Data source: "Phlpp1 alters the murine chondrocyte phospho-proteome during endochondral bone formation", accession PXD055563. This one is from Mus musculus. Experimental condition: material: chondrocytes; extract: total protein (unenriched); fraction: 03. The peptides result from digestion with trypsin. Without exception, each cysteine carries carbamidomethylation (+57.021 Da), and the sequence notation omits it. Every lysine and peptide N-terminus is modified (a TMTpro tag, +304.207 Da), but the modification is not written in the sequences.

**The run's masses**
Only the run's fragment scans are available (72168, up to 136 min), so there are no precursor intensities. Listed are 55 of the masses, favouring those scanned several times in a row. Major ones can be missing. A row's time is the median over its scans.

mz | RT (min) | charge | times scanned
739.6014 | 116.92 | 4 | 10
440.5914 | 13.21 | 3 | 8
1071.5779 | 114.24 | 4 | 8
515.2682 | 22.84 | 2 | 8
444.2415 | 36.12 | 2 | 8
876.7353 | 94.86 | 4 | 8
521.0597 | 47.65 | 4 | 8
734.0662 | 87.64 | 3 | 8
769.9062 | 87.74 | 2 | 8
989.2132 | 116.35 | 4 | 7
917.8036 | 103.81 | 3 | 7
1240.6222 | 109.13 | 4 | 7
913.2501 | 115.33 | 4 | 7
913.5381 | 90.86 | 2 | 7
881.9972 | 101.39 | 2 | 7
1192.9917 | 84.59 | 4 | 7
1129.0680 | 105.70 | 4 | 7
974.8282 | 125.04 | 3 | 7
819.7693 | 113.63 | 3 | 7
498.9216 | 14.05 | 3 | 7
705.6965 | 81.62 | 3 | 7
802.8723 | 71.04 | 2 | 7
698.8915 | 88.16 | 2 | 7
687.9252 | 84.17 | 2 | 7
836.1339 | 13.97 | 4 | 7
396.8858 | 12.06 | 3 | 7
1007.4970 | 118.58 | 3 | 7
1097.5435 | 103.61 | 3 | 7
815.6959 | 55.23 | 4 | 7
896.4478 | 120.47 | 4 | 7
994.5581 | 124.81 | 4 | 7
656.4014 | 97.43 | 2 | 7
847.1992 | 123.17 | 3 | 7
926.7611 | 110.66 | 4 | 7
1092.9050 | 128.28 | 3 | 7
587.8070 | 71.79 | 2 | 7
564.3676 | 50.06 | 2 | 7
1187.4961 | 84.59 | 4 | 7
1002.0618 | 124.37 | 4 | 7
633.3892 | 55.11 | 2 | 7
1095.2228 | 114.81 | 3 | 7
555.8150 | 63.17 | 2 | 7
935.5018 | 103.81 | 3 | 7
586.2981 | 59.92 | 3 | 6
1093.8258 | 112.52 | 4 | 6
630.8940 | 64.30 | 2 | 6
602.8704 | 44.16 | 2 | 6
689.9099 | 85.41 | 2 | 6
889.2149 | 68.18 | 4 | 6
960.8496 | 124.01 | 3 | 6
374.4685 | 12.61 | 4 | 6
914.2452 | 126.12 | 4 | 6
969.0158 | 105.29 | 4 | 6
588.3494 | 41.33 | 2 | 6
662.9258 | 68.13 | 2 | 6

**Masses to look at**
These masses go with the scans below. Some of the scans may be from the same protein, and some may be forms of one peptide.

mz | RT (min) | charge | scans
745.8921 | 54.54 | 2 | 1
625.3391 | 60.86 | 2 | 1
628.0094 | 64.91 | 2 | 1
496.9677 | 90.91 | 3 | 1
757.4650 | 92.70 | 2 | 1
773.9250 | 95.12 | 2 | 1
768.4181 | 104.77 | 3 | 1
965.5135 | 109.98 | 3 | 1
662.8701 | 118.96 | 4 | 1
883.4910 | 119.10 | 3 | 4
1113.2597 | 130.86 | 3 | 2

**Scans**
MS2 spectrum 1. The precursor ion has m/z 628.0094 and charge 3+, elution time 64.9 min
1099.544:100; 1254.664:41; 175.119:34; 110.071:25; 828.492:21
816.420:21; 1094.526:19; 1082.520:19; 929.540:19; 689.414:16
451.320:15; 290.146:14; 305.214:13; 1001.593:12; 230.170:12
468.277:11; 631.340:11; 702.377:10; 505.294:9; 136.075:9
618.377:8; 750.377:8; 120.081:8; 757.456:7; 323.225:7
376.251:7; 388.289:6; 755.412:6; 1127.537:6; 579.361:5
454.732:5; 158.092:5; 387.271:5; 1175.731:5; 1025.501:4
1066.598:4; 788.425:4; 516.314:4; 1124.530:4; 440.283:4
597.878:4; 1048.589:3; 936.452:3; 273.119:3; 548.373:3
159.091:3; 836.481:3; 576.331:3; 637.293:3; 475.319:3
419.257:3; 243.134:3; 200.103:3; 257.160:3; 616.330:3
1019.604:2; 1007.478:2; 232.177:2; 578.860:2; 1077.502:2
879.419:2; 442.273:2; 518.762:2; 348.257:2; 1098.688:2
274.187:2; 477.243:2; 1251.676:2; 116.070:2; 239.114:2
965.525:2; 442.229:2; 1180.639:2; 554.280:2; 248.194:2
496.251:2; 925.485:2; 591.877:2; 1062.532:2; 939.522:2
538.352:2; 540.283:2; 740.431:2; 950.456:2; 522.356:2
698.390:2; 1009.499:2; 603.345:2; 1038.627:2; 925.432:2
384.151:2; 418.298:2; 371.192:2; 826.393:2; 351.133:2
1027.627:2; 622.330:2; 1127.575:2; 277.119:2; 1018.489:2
Assigned peaks:
- imm(H), 110.071
- imm(Y), 136.075
- y1-NH3, 158.092
- y1, 175.119
- y2-NH3, 257.160
- y2, 274.187
- cleaved tag, 305.214
- QIE internal, 371.192
- y3, 387.271
- a1, 440.283
- AQIE internal, 442.229
- b1, 468.277
- b5++, 477.243
- y4, 516.314
- b6-H2O++, 518.762
- b7-H2O++, 554.280
- a2, 603.345
- precursor-NH3+++, 622.330
- b2, 631.340
- b3, 702.377
- y6-NH3, 740.431
- y6, 757.456
- a4, 788.425
- b4, 816.420
- y7, 828.492
- y8, 929.540
- b5-NH3, 936.452
- y9-H2O, 1048.589
- y9, 1066.598
- y10, 1180.639
- y11, 1251.676
Sequences that fit:
1. YYANHTAQIEIVR (0.99)
From: Inositol 1,4,5-trisphosphate-gated calcium channel ITPR2 (Itpr2, Q9Z329)

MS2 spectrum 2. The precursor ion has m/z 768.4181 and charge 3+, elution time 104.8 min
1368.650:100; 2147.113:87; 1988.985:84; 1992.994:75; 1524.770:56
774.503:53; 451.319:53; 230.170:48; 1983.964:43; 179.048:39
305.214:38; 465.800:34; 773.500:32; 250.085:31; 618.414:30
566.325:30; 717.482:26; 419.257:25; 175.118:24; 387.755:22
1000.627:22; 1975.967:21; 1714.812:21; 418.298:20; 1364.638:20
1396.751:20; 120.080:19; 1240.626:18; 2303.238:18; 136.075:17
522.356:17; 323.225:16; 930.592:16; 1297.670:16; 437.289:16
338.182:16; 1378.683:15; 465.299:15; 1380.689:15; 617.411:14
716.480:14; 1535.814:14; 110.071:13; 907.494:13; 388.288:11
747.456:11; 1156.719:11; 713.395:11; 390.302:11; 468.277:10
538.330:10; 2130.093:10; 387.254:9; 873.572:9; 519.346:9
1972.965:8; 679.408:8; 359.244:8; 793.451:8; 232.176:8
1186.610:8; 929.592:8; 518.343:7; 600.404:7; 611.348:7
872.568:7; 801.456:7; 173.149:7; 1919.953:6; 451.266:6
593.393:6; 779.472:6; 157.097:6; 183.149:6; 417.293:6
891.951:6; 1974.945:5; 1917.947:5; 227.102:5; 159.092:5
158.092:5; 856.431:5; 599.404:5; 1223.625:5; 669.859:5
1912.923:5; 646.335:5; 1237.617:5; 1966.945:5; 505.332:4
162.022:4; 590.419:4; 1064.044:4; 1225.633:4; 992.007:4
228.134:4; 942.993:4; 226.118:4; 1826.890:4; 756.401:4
Assigned peaks:
- imm(F), 120.080
- imm(W), 159.092
- cleaved tag, 305.214
- b1, 419.257
- y1, 451.319
- y2-NH3, 505.332
- y2, 522.356
- a2, 538.330
- b2, 566.325
- y3, 593.393
- b3, 679.408
- y4, 779.472
- b4, 793.451
- b5, 907.494
- y14++, 942.993
- y8, 1186.610
- y10, 1396.751
- b11, 1524.770
- precursor, 2303.238
Sequences that fit:
1. NFINNPLAQADWAAK with a sodium ion in place of a proton (+21.982 Da) (unlocalised) (0.90)
From: Myosin-9 (Myh9, Q8VDD5)

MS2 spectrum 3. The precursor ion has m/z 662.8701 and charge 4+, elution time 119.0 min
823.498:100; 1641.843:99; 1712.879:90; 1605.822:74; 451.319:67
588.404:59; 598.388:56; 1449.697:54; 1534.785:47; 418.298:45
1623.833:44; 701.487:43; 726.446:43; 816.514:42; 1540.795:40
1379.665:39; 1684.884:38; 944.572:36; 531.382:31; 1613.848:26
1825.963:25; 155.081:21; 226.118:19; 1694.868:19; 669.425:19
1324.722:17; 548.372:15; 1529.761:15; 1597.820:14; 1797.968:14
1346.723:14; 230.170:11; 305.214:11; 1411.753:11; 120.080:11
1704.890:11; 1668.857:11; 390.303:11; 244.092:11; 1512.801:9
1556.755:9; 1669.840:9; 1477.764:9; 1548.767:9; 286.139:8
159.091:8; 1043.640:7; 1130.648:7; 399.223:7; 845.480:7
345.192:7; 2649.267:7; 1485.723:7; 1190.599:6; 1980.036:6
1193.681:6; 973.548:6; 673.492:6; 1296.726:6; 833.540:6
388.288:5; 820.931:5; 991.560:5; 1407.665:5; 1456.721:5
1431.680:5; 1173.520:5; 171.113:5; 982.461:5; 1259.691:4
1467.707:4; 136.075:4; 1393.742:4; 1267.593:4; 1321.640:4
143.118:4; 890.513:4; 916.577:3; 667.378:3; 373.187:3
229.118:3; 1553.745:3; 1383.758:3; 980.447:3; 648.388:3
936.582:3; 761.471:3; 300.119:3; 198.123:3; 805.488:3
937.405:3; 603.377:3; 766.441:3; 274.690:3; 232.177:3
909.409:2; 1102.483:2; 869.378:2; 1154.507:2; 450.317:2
Assigned peaks:
- imm(F), 120.080
- IG-CO internal, 143.118
- PG internal, 155.081
- IG internal, 171.113
- PGA internal, 226.118
- LD internal, 229.118
- DQ internal, 244.092
- GLD internal, 286.139
- cleaved tag, 305.214
- PGAF internal, 373.187
- a1, 390.303
- IGLD internal, 399.223
- b1, 418.298
- y1, 451.319
- b2, 531.382
- b3, 588.404
- y2, 598.388
- y3, 669.425
- a4, 673.492
- b4, 701.487
- y4, 726.446
- b5, 816.514
- y5, 823.498
- a6, 916.577
- y6, 936.582
- b6, 944.572
- b7, 1043.640
- y9, 1259.691
- precursor++, 1324.722
- y10, 1346.723
- y11, 1477.764
- a12, 1512.801
- y12, 1534.785
- b12, 1540.795
- y13, 1605.822
- a13, 1613.848
- b13-H2O, 1623.833
- b13, 1641.843
- a14, 1684.884
- b14-H2O, 1694.868
- y14, 1704.890
- b14, 1712.879
- a15, 1797.968
- b15, 1825.963
- b17, 1980.036
Sequences that fit:
1. IIGLDQVAGMSETALPGAFK and a sodium ion in place of a proton (+21.982 Da), position not fixed by the fragments (0.90)
From: Myosin-9 (Myh9, Q8VDD5)

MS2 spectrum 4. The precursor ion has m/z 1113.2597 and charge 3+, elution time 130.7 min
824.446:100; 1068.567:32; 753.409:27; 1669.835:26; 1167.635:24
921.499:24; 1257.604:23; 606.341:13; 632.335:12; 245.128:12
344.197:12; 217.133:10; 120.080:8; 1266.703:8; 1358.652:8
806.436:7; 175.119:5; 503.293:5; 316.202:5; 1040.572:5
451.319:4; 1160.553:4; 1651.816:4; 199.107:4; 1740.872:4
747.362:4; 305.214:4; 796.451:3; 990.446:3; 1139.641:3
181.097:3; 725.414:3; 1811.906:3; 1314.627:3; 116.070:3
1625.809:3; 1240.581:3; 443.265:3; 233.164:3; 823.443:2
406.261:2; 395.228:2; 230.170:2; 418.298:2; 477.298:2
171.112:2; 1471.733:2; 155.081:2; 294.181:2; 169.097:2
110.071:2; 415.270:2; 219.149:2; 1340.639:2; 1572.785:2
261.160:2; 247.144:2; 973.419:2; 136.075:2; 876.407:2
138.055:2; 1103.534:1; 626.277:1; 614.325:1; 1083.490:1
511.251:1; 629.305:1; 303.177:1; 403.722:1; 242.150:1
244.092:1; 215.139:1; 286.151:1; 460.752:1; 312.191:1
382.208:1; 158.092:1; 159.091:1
Assigned peaks:
- imm(F), 120.080
- PG internal, 155.081
- y1-NH3, 158.092
- AP internal, 169.097
- GL internal, 171.112
- y1, 175.119
- PT-H2O internal, 181.097
- PT internal, 199.107
- TI internal, 215.139
- PF-CO internal, 217.133
- FV-CO internal, 219.149
- FI-CO internal, 233.164
- LQ internal, 242.150
- NE internal, 244.092
- PF internal, 245.128
- FV internal, 247.144
- FI internal, 261.160
- y2-NH3, 286.151
- PTI-H2O internal, 294.181
- y2, 303.177
- cleaved tag, 305.214
- PTI internal, 312.191
- PFV internal, 344.197
- PGLN internal, 382.208
- b1, 406.261
- PFVV internal, 443.265
- b2, 477.298
- y4, 503.293
- PGLNE internal, 511.251
- b3, 606.341
- y5-H2O, 614.325
- PGLNED internal, 626.277
- y11++, 629.305
- y5, 632.335
- a4, 725.414
- y6, 747.362
- b4, 753.409
- a5, 796.451
- b5-H2O, 806.436
- b5, 824.446
- y7, 876.407
- b6, 921.499
- y8-NH3, 973.419
- y8, 990.446
- a7, 1040.572
- b7, 1068.567
- y9, 1103.534
- a8, 1139.641
- y10, 1160.553
- b8, 1167.635
- y11-NH3, 1240.581
- y11, 1257.604
- b9, 1266.703
- y12-H2O, 1340.639
- y12, 1358.652
- y13, 1471.733
- y14, 1572.785
- y15-H2O, 1651.816
- y15, 1669.835
- y16, 1740.872
- y17, 1811.906
Sequences that fit:
1. TAEFAPFVVFIAAPTITPGLNEDESLQR (0.99)
From: Peripheral plasma membrane protein CASK (Cask, O70589)

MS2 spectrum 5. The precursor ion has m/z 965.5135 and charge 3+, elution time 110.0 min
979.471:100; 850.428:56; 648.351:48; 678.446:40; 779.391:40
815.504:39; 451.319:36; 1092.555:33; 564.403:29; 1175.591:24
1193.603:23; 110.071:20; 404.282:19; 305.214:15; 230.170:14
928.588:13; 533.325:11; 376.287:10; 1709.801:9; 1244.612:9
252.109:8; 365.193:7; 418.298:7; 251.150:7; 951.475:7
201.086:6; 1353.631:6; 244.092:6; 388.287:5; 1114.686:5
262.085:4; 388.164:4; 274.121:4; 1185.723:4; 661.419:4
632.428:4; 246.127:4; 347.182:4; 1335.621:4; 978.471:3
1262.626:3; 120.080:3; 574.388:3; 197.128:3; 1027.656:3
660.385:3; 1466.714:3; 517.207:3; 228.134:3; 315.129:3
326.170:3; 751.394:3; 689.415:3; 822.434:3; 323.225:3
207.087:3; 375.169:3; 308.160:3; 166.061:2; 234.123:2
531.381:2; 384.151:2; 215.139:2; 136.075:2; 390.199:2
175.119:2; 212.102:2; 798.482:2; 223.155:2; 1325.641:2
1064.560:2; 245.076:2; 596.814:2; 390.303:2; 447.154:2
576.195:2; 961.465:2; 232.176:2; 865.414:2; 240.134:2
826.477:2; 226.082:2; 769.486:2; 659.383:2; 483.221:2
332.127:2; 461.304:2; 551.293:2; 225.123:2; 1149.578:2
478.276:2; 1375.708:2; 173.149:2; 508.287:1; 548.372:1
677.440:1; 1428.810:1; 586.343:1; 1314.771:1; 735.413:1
Assigned peaks:
- imm(H), 110.071
- LT-H2O internal, 197.128
- AE internal, 201.086
- LT internal, 215.139
- LH-CO internal, 223.155
- NE-H2O internal, 226.082
- LN internal, 228.134
- NE internal, 244.092
- ED internal, 245.076
- CL-CO internal, 246.127
- LH internal, 251.150
- HN internal, 252.109
- TC internal, 262.085
- CL internal, 274.121
- cleaved tag, 305.214
- NEA internal, 315.129
- MAE internal, 332.127
- LHN internal, 365.193
- LTC internal, 375.169
- a1, 376.287
- CLN internal, 388.164
- b1, 404.282
- EDMA internal, 447.154
- y1, 451.319
- LHNL internal, 478.276
- CLNE internal, 517.207
- b2, 533.325
- y2, 564.403
- b3, 648.351
- y3-NH3, 661.419
- y3, 678.446
- a4, 751.394
- b4, 779.391
- y4-NH3, 798.482
- y4, 815.504
- a5, 822.434
- b5, 850.428
- y5, 928.588
- a6, 951.475
- b6-H2O, 961.465
- b6, 979.471
- y6, 1027.656
- a7, 1064.560
- b7, 1092.555
- y7, 1114.686
- b8-H2O, 1175.591
- y8, 1185.723
- b8, 1193.603
- y9, 1314.771
- a9, 1325.641
- b9-H2O, 1335.621
- b9, 1353.631
- y10, 1428.810
- b10, 1466.714
- b12, 1709.801
Sequences that fit:
1. VEDMAELTCLNEASVLHNLK (0.99)
From: Myosin-9 (Myh9, Q8VDD5) (or a close relative)

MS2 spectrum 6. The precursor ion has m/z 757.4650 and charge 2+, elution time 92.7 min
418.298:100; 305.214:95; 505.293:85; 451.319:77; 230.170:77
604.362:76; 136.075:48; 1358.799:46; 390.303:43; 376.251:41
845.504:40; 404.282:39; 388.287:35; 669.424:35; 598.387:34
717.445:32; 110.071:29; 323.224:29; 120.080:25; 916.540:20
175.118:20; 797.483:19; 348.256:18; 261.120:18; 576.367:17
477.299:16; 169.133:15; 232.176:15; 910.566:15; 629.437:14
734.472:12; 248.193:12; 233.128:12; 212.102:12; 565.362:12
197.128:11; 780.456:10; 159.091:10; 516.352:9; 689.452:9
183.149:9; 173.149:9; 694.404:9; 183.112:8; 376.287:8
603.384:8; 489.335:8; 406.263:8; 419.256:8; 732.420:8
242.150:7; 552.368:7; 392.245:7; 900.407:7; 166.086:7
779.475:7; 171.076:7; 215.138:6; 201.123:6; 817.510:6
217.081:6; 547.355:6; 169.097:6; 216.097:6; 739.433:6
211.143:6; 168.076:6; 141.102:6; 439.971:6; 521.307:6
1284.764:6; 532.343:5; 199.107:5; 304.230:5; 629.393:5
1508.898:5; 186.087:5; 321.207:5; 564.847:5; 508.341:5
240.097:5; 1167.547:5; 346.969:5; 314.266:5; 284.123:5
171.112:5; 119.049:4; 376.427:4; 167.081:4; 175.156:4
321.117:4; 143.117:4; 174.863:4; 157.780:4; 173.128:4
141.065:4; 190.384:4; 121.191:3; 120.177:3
Assigned peaks:
- imm(F), 120.080
- cleaved tag, 305.214
- a1, 348.256
- b1, 376.251
- y1, 451.319
- a2, 477.299
- b2, 505.293
- a3, 576.367
- y2, 598.387
- b3, 604.362
- y3, 669.424
- a4, 689.452
- b4, 717.445
- y4-H2O, 779.475
- y4-NH3, 780.456
- y4, 797.483
- a5, 817.510
- b5, 845.504
- y5, 910.566
- b6, 916.540
Sequences that fit:
1. AEVLQAFK (0.99)
From: Inositol 1,4,5-trisphosphate-gated calcium channel ITPR2 (Itpr2, Q9Z329)

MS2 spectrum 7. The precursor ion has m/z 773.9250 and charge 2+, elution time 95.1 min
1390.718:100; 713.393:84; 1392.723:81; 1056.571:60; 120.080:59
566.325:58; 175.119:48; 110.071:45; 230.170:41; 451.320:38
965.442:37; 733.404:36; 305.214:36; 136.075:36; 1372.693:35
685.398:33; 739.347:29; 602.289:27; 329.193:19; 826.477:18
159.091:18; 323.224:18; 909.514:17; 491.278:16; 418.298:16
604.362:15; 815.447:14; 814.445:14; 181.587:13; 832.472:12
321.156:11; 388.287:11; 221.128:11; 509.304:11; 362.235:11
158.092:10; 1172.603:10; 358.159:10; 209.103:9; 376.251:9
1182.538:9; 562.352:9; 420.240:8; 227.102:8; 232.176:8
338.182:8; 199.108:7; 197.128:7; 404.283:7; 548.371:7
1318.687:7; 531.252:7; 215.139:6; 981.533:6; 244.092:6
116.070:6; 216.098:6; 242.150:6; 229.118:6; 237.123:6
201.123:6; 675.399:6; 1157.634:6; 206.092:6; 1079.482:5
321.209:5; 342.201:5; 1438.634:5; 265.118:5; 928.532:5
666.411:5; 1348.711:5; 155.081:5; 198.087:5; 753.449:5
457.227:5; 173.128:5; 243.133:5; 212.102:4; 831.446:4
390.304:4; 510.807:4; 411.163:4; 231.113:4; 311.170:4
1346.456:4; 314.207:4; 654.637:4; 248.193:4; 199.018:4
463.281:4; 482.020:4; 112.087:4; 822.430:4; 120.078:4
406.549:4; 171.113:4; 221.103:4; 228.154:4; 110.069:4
Assigned peaks:
- imm(R-NH3), 112.087
- imm(Y), 136.075
- y1-NH3, 158.092
- y1, 175.119
- cleaved tag, 305.214
- VLT internal, 314.207
- y2-NH3, 321.156
- y2, 338.182
- LEV internal, 342.201
- DLE internal, 358.159
- b1, 376.251
- DLEV internal, 457.227
- a2, 463.281
- b2, 491.278
- y4, 602.289
- b3, 604.362
- b4, 733.404
- y6, 814.445
- y6 iso1, 815.447
- b5, 832.472
- y8, 1056.571
Sequences that fit:
1. ADLEVLTYYR (0.99)
From: Inositol 1,4,5-trisphosphate-gated calcium channel ITPR2 (Itpr2, Q9Z329)

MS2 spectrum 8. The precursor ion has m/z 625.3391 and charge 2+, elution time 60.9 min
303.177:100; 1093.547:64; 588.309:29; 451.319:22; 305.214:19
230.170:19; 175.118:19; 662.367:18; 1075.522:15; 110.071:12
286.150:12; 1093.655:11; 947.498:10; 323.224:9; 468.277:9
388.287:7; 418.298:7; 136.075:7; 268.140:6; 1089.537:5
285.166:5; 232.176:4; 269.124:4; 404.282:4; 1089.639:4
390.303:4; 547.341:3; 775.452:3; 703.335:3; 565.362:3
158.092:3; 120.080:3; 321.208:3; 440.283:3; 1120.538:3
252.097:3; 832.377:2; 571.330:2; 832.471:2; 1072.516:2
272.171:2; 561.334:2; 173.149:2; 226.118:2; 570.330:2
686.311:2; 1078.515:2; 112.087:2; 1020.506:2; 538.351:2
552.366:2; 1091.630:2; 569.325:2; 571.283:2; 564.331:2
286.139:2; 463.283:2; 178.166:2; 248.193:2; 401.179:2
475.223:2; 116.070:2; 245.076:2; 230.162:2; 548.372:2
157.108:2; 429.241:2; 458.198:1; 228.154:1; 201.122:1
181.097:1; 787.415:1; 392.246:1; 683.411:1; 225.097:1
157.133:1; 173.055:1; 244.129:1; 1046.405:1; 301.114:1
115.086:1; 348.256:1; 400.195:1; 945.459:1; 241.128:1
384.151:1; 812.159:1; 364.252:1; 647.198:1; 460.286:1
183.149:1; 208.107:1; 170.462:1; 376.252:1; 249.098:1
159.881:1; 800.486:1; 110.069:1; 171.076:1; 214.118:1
Assigned peaks:
- imm(R-NH3), 112.087
- y1-H2O, 157.108
- y1-NH3, 158.092
- GD internal, 173.055
- y1, 175.118
- ED internal, 245.076
- y2-H2O, 285.166
- DLG internal, 286.139
- y2-NH3, 286.150
- GDQ internal, 301.114
- y2, 303.177
- cleaved tag, 305.214
- a1, 390.303
- y3-H2O, 400.195
- y3-NH3, 401.179
- b1, 418.298
- y4-NH3, 458.198
- y4, 475.223
- b2, 547.341
- y5-NH3, 571.283
- y5, 588.309
- b3, 662.367
- y6-NH3, 686.311
- y6, 703.335
- b4, 775.452
- y7, 832.377
- b5, 832.471
- b6, 947.498
Sequences that fit:
1. LEDLGDQR (0.99)
From: Inositol 1,4,5-trisphosphate-gated calcium channel ITPR2 (Itpr2, Q9Z329)

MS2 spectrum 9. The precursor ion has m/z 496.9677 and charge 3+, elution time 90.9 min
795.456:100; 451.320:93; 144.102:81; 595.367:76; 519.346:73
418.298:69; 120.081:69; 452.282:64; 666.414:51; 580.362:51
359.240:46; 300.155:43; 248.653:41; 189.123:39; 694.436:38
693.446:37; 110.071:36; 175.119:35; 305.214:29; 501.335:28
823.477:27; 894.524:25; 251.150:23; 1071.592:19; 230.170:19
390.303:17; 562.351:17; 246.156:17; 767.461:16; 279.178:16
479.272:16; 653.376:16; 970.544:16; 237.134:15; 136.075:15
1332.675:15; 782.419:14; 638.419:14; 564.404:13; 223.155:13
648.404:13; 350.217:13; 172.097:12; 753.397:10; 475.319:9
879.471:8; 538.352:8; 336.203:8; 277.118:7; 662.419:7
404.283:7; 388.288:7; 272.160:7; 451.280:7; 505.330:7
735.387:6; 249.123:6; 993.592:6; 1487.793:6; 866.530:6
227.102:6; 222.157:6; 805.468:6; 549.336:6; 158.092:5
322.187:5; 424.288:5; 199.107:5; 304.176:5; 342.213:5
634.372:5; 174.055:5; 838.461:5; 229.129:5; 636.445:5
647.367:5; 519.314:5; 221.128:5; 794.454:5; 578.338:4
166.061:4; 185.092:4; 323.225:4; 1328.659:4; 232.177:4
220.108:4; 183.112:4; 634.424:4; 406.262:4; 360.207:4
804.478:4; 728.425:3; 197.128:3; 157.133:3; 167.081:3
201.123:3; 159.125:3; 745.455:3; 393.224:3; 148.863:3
Assigned peaks:
- imm(H), 110.071
- imm(F), 120.081
- y1-NH3, 158.092
- y1, 175.119
- TF-CO internal, 221.128
- HL-CO internal, 223.155
- y2-NH3, 229.129
- VH internal, 237.134
- y2, 246.156
- y4++, 248.653
- TF internal, 249.123
- HL internal, 251.150
- FE internal, 277.118
- cleaved tag, 305.214
- HLA internal, 322.187
- VVH internal, 336.203
- y3-NH3, 342.213
- VHL internal, 350.217
- y3, 359.240
- a1, 390.303
- b1, 418.298
- y4-NH3, 479.272
- b2-H2O, 501.335
- b2, 519.346
- y5-NH3, 578.338
- y5, 595.367
- a3, 638.419
- b3-H2O, 648.404
- b3, 666.414
- y6, 694.436
- a4, 767.461
- b4, 795.456
- y7-H2O, 805.468
- y7, 823.477
- a5, 866.530
- b5, 894.524
- y8, 970.544
- b6, 993.592
- y9, 1071.592
Sequences that fit:
1. LTFEVVHLAR (0.99)
From: Inositol 1,4,5-trisphosphate-gated calcium channel ITPR2 (Itpr2, Q9Z329)

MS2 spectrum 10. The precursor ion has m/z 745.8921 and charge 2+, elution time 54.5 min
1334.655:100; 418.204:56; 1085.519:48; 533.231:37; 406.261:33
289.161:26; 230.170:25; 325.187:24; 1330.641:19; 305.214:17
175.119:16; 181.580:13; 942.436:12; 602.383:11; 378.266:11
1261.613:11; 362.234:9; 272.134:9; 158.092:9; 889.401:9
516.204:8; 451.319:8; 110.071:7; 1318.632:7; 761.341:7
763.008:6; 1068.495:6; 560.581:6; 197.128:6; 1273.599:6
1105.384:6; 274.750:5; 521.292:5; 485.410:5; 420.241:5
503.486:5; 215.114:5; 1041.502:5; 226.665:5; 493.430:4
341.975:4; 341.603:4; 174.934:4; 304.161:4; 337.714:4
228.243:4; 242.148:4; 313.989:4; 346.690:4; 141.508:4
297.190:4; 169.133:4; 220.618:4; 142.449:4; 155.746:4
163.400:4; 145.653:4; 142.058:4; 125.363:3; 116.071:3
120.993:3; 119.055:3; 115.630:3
Assigned peaks:
- y1-NH3, 158.092
- PV-CO internal, 169.133
- y1, 175.119
- PV internal, 197.128
- y2-NH3, 215.114
- QL internal, 242.148
- y3-NH3, 272.134
- y3, 289.161
- cleaved tag, 305.214
- PVQ internal, 325.187
- a1, 378.266
- b1, 406.261
- y4, 418.204
- y5-NH3, 516.204
- y5, 533.231
- b3, 602.383
- y7, 761.341
- y8, 889.401
- y10-NH3, 1068.495
- y10, 1085.519
Sequences that fit:
1. TPVQLDDEGGR (0.99)
From: Inositol 1,4,5-trisphosphate-gated calcium channel ITPR2 (Itpr2, Q9Z329)

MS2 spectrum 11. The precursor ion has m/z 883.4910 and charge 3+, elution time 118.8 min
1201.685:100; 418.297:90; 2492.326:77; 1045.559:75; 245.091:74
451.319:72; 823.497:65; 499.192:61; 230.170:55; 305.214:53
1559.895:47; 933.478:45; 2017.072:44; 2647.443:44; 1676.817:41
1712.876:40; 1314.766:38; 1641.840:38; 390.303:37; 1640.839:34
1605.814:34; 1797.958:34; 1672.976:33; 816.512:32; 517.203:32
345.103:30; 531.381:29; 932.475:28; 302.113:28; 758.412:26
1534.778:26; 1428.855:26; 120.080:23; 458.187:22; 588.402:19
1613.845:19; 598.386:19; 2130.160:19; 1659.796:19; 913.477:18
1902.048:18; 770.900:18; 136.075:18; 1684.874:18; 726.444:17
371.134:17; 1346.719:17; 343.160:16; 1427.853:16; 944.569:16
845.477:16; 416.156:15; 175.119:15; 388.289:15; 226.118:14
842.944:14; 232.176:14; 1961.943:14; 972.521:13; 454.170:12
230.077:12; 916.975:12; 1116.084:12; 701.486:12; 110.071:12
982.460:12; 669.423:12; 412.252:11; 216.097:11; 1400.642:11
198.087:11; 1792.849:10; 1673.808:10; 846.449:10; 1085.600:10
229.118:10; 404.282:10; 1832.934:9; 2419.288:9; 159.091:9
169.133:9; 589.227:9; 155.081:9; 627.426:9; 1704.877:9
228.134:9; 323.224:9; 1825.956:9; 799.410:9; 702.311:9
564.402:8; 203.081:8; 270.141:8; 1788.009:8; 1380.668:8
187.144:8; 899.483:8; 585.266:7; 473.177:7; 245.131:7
Same neutral mass as scan 3, in a different charge state and at about the same time. The peaks in common include scan 3's y2, y3, y4, y5, y10, y12, y13 and y14.
Assigned peaks:
- imm(F), 120.080
- PGA internal, 226.118
- VAG internal, 228.134
- cleaved tag, 305.214
- DQV internal, 343.160
- a1, 390.303
- y5++, 412.252
- b1, 418.297
- y1, 451.319
- b2, 531.381
- b3, 588.402
- y2, 598.386
- y3, 669.423
- b4, 701.486
- y4, 726.444
- b5, 816.512
- y5, 823.497
- y15++, 916.975
- b6, 944.569
- y19++, 1116.084
- y10, 1346.719
- y12, 1534.778
- y13, 1605.814
- a13, 1613.845
- b13, 1641.840
- a14, 1684.874
- y14, 1704.877
- b14, 1712.876
- a15, 1797.958
- b15, 1825.956
- y15, 1832.934
Sequences that fit:
1. IIGLDQVAGMSETALPGAFK + a sodium ion in place of a proton (+21.982 Da) (site open) (0.90)
From: Myosin-9 (Myh9, Q8VDD5)

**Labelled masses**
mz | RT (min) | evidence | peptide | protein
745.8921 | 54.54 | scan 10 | TPVQLDDEGGR | Itpr2
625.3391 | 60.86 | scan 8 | LEDLGDQR | Itpr2
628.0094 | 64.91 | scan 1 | YYANHTAQIEIVR | Itpr2
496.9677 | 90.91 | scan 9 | LTFEVVHLAR | Itpr2
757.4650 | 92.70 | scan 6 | AEVLQAFK | Itpr2
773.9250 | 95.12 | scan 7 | ADLEVLTYYR | Itpr2
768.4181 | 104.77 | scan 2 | NFINNPLAQADWAAK with a sodium ion in place of a proton (+21.982 Da) (unlocalised) | Myh9
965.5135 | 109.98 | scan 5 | VEDMAELTCLNEASVLHNLK | Myh9 (or a close relative)
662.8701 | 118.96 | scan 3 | IIGLDQVAGMSETALPGAFK and a sodium ion in place of a proton (+21.982 Da), position not fixed by the fragments | Myh9
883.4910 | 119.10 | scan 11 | IIGLDQVAGMSETALPGAFK and a sodium ion in place of a proton (+21.982 Da), position not fixed by the fragments | Myh9
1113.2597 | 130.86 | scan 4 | TAEFAPFVVFIAAPTITPGLNEDESLQR | Cask

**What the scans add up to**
- Scans 1, 6, 7, 8, 9 and 10: 6 peptides of Inositol 1,4,5-trisphosphate-gated calcium channel ITPR2 (Itpr2, Q9Z329). These scans cover residues 538-545, 722-731, 860-869, 1045-1055, 1088-1095 and 2141-2153 of its 2701 residues.
- Scans 2, 3, 5 and 11: 3 peptides of Myosin-9 (Myh9, Q8VDD5). These scans cover residues 15-29, 83-102 and 618-637 of its 1960 residues. 1 of the peptides could also come from a close relative.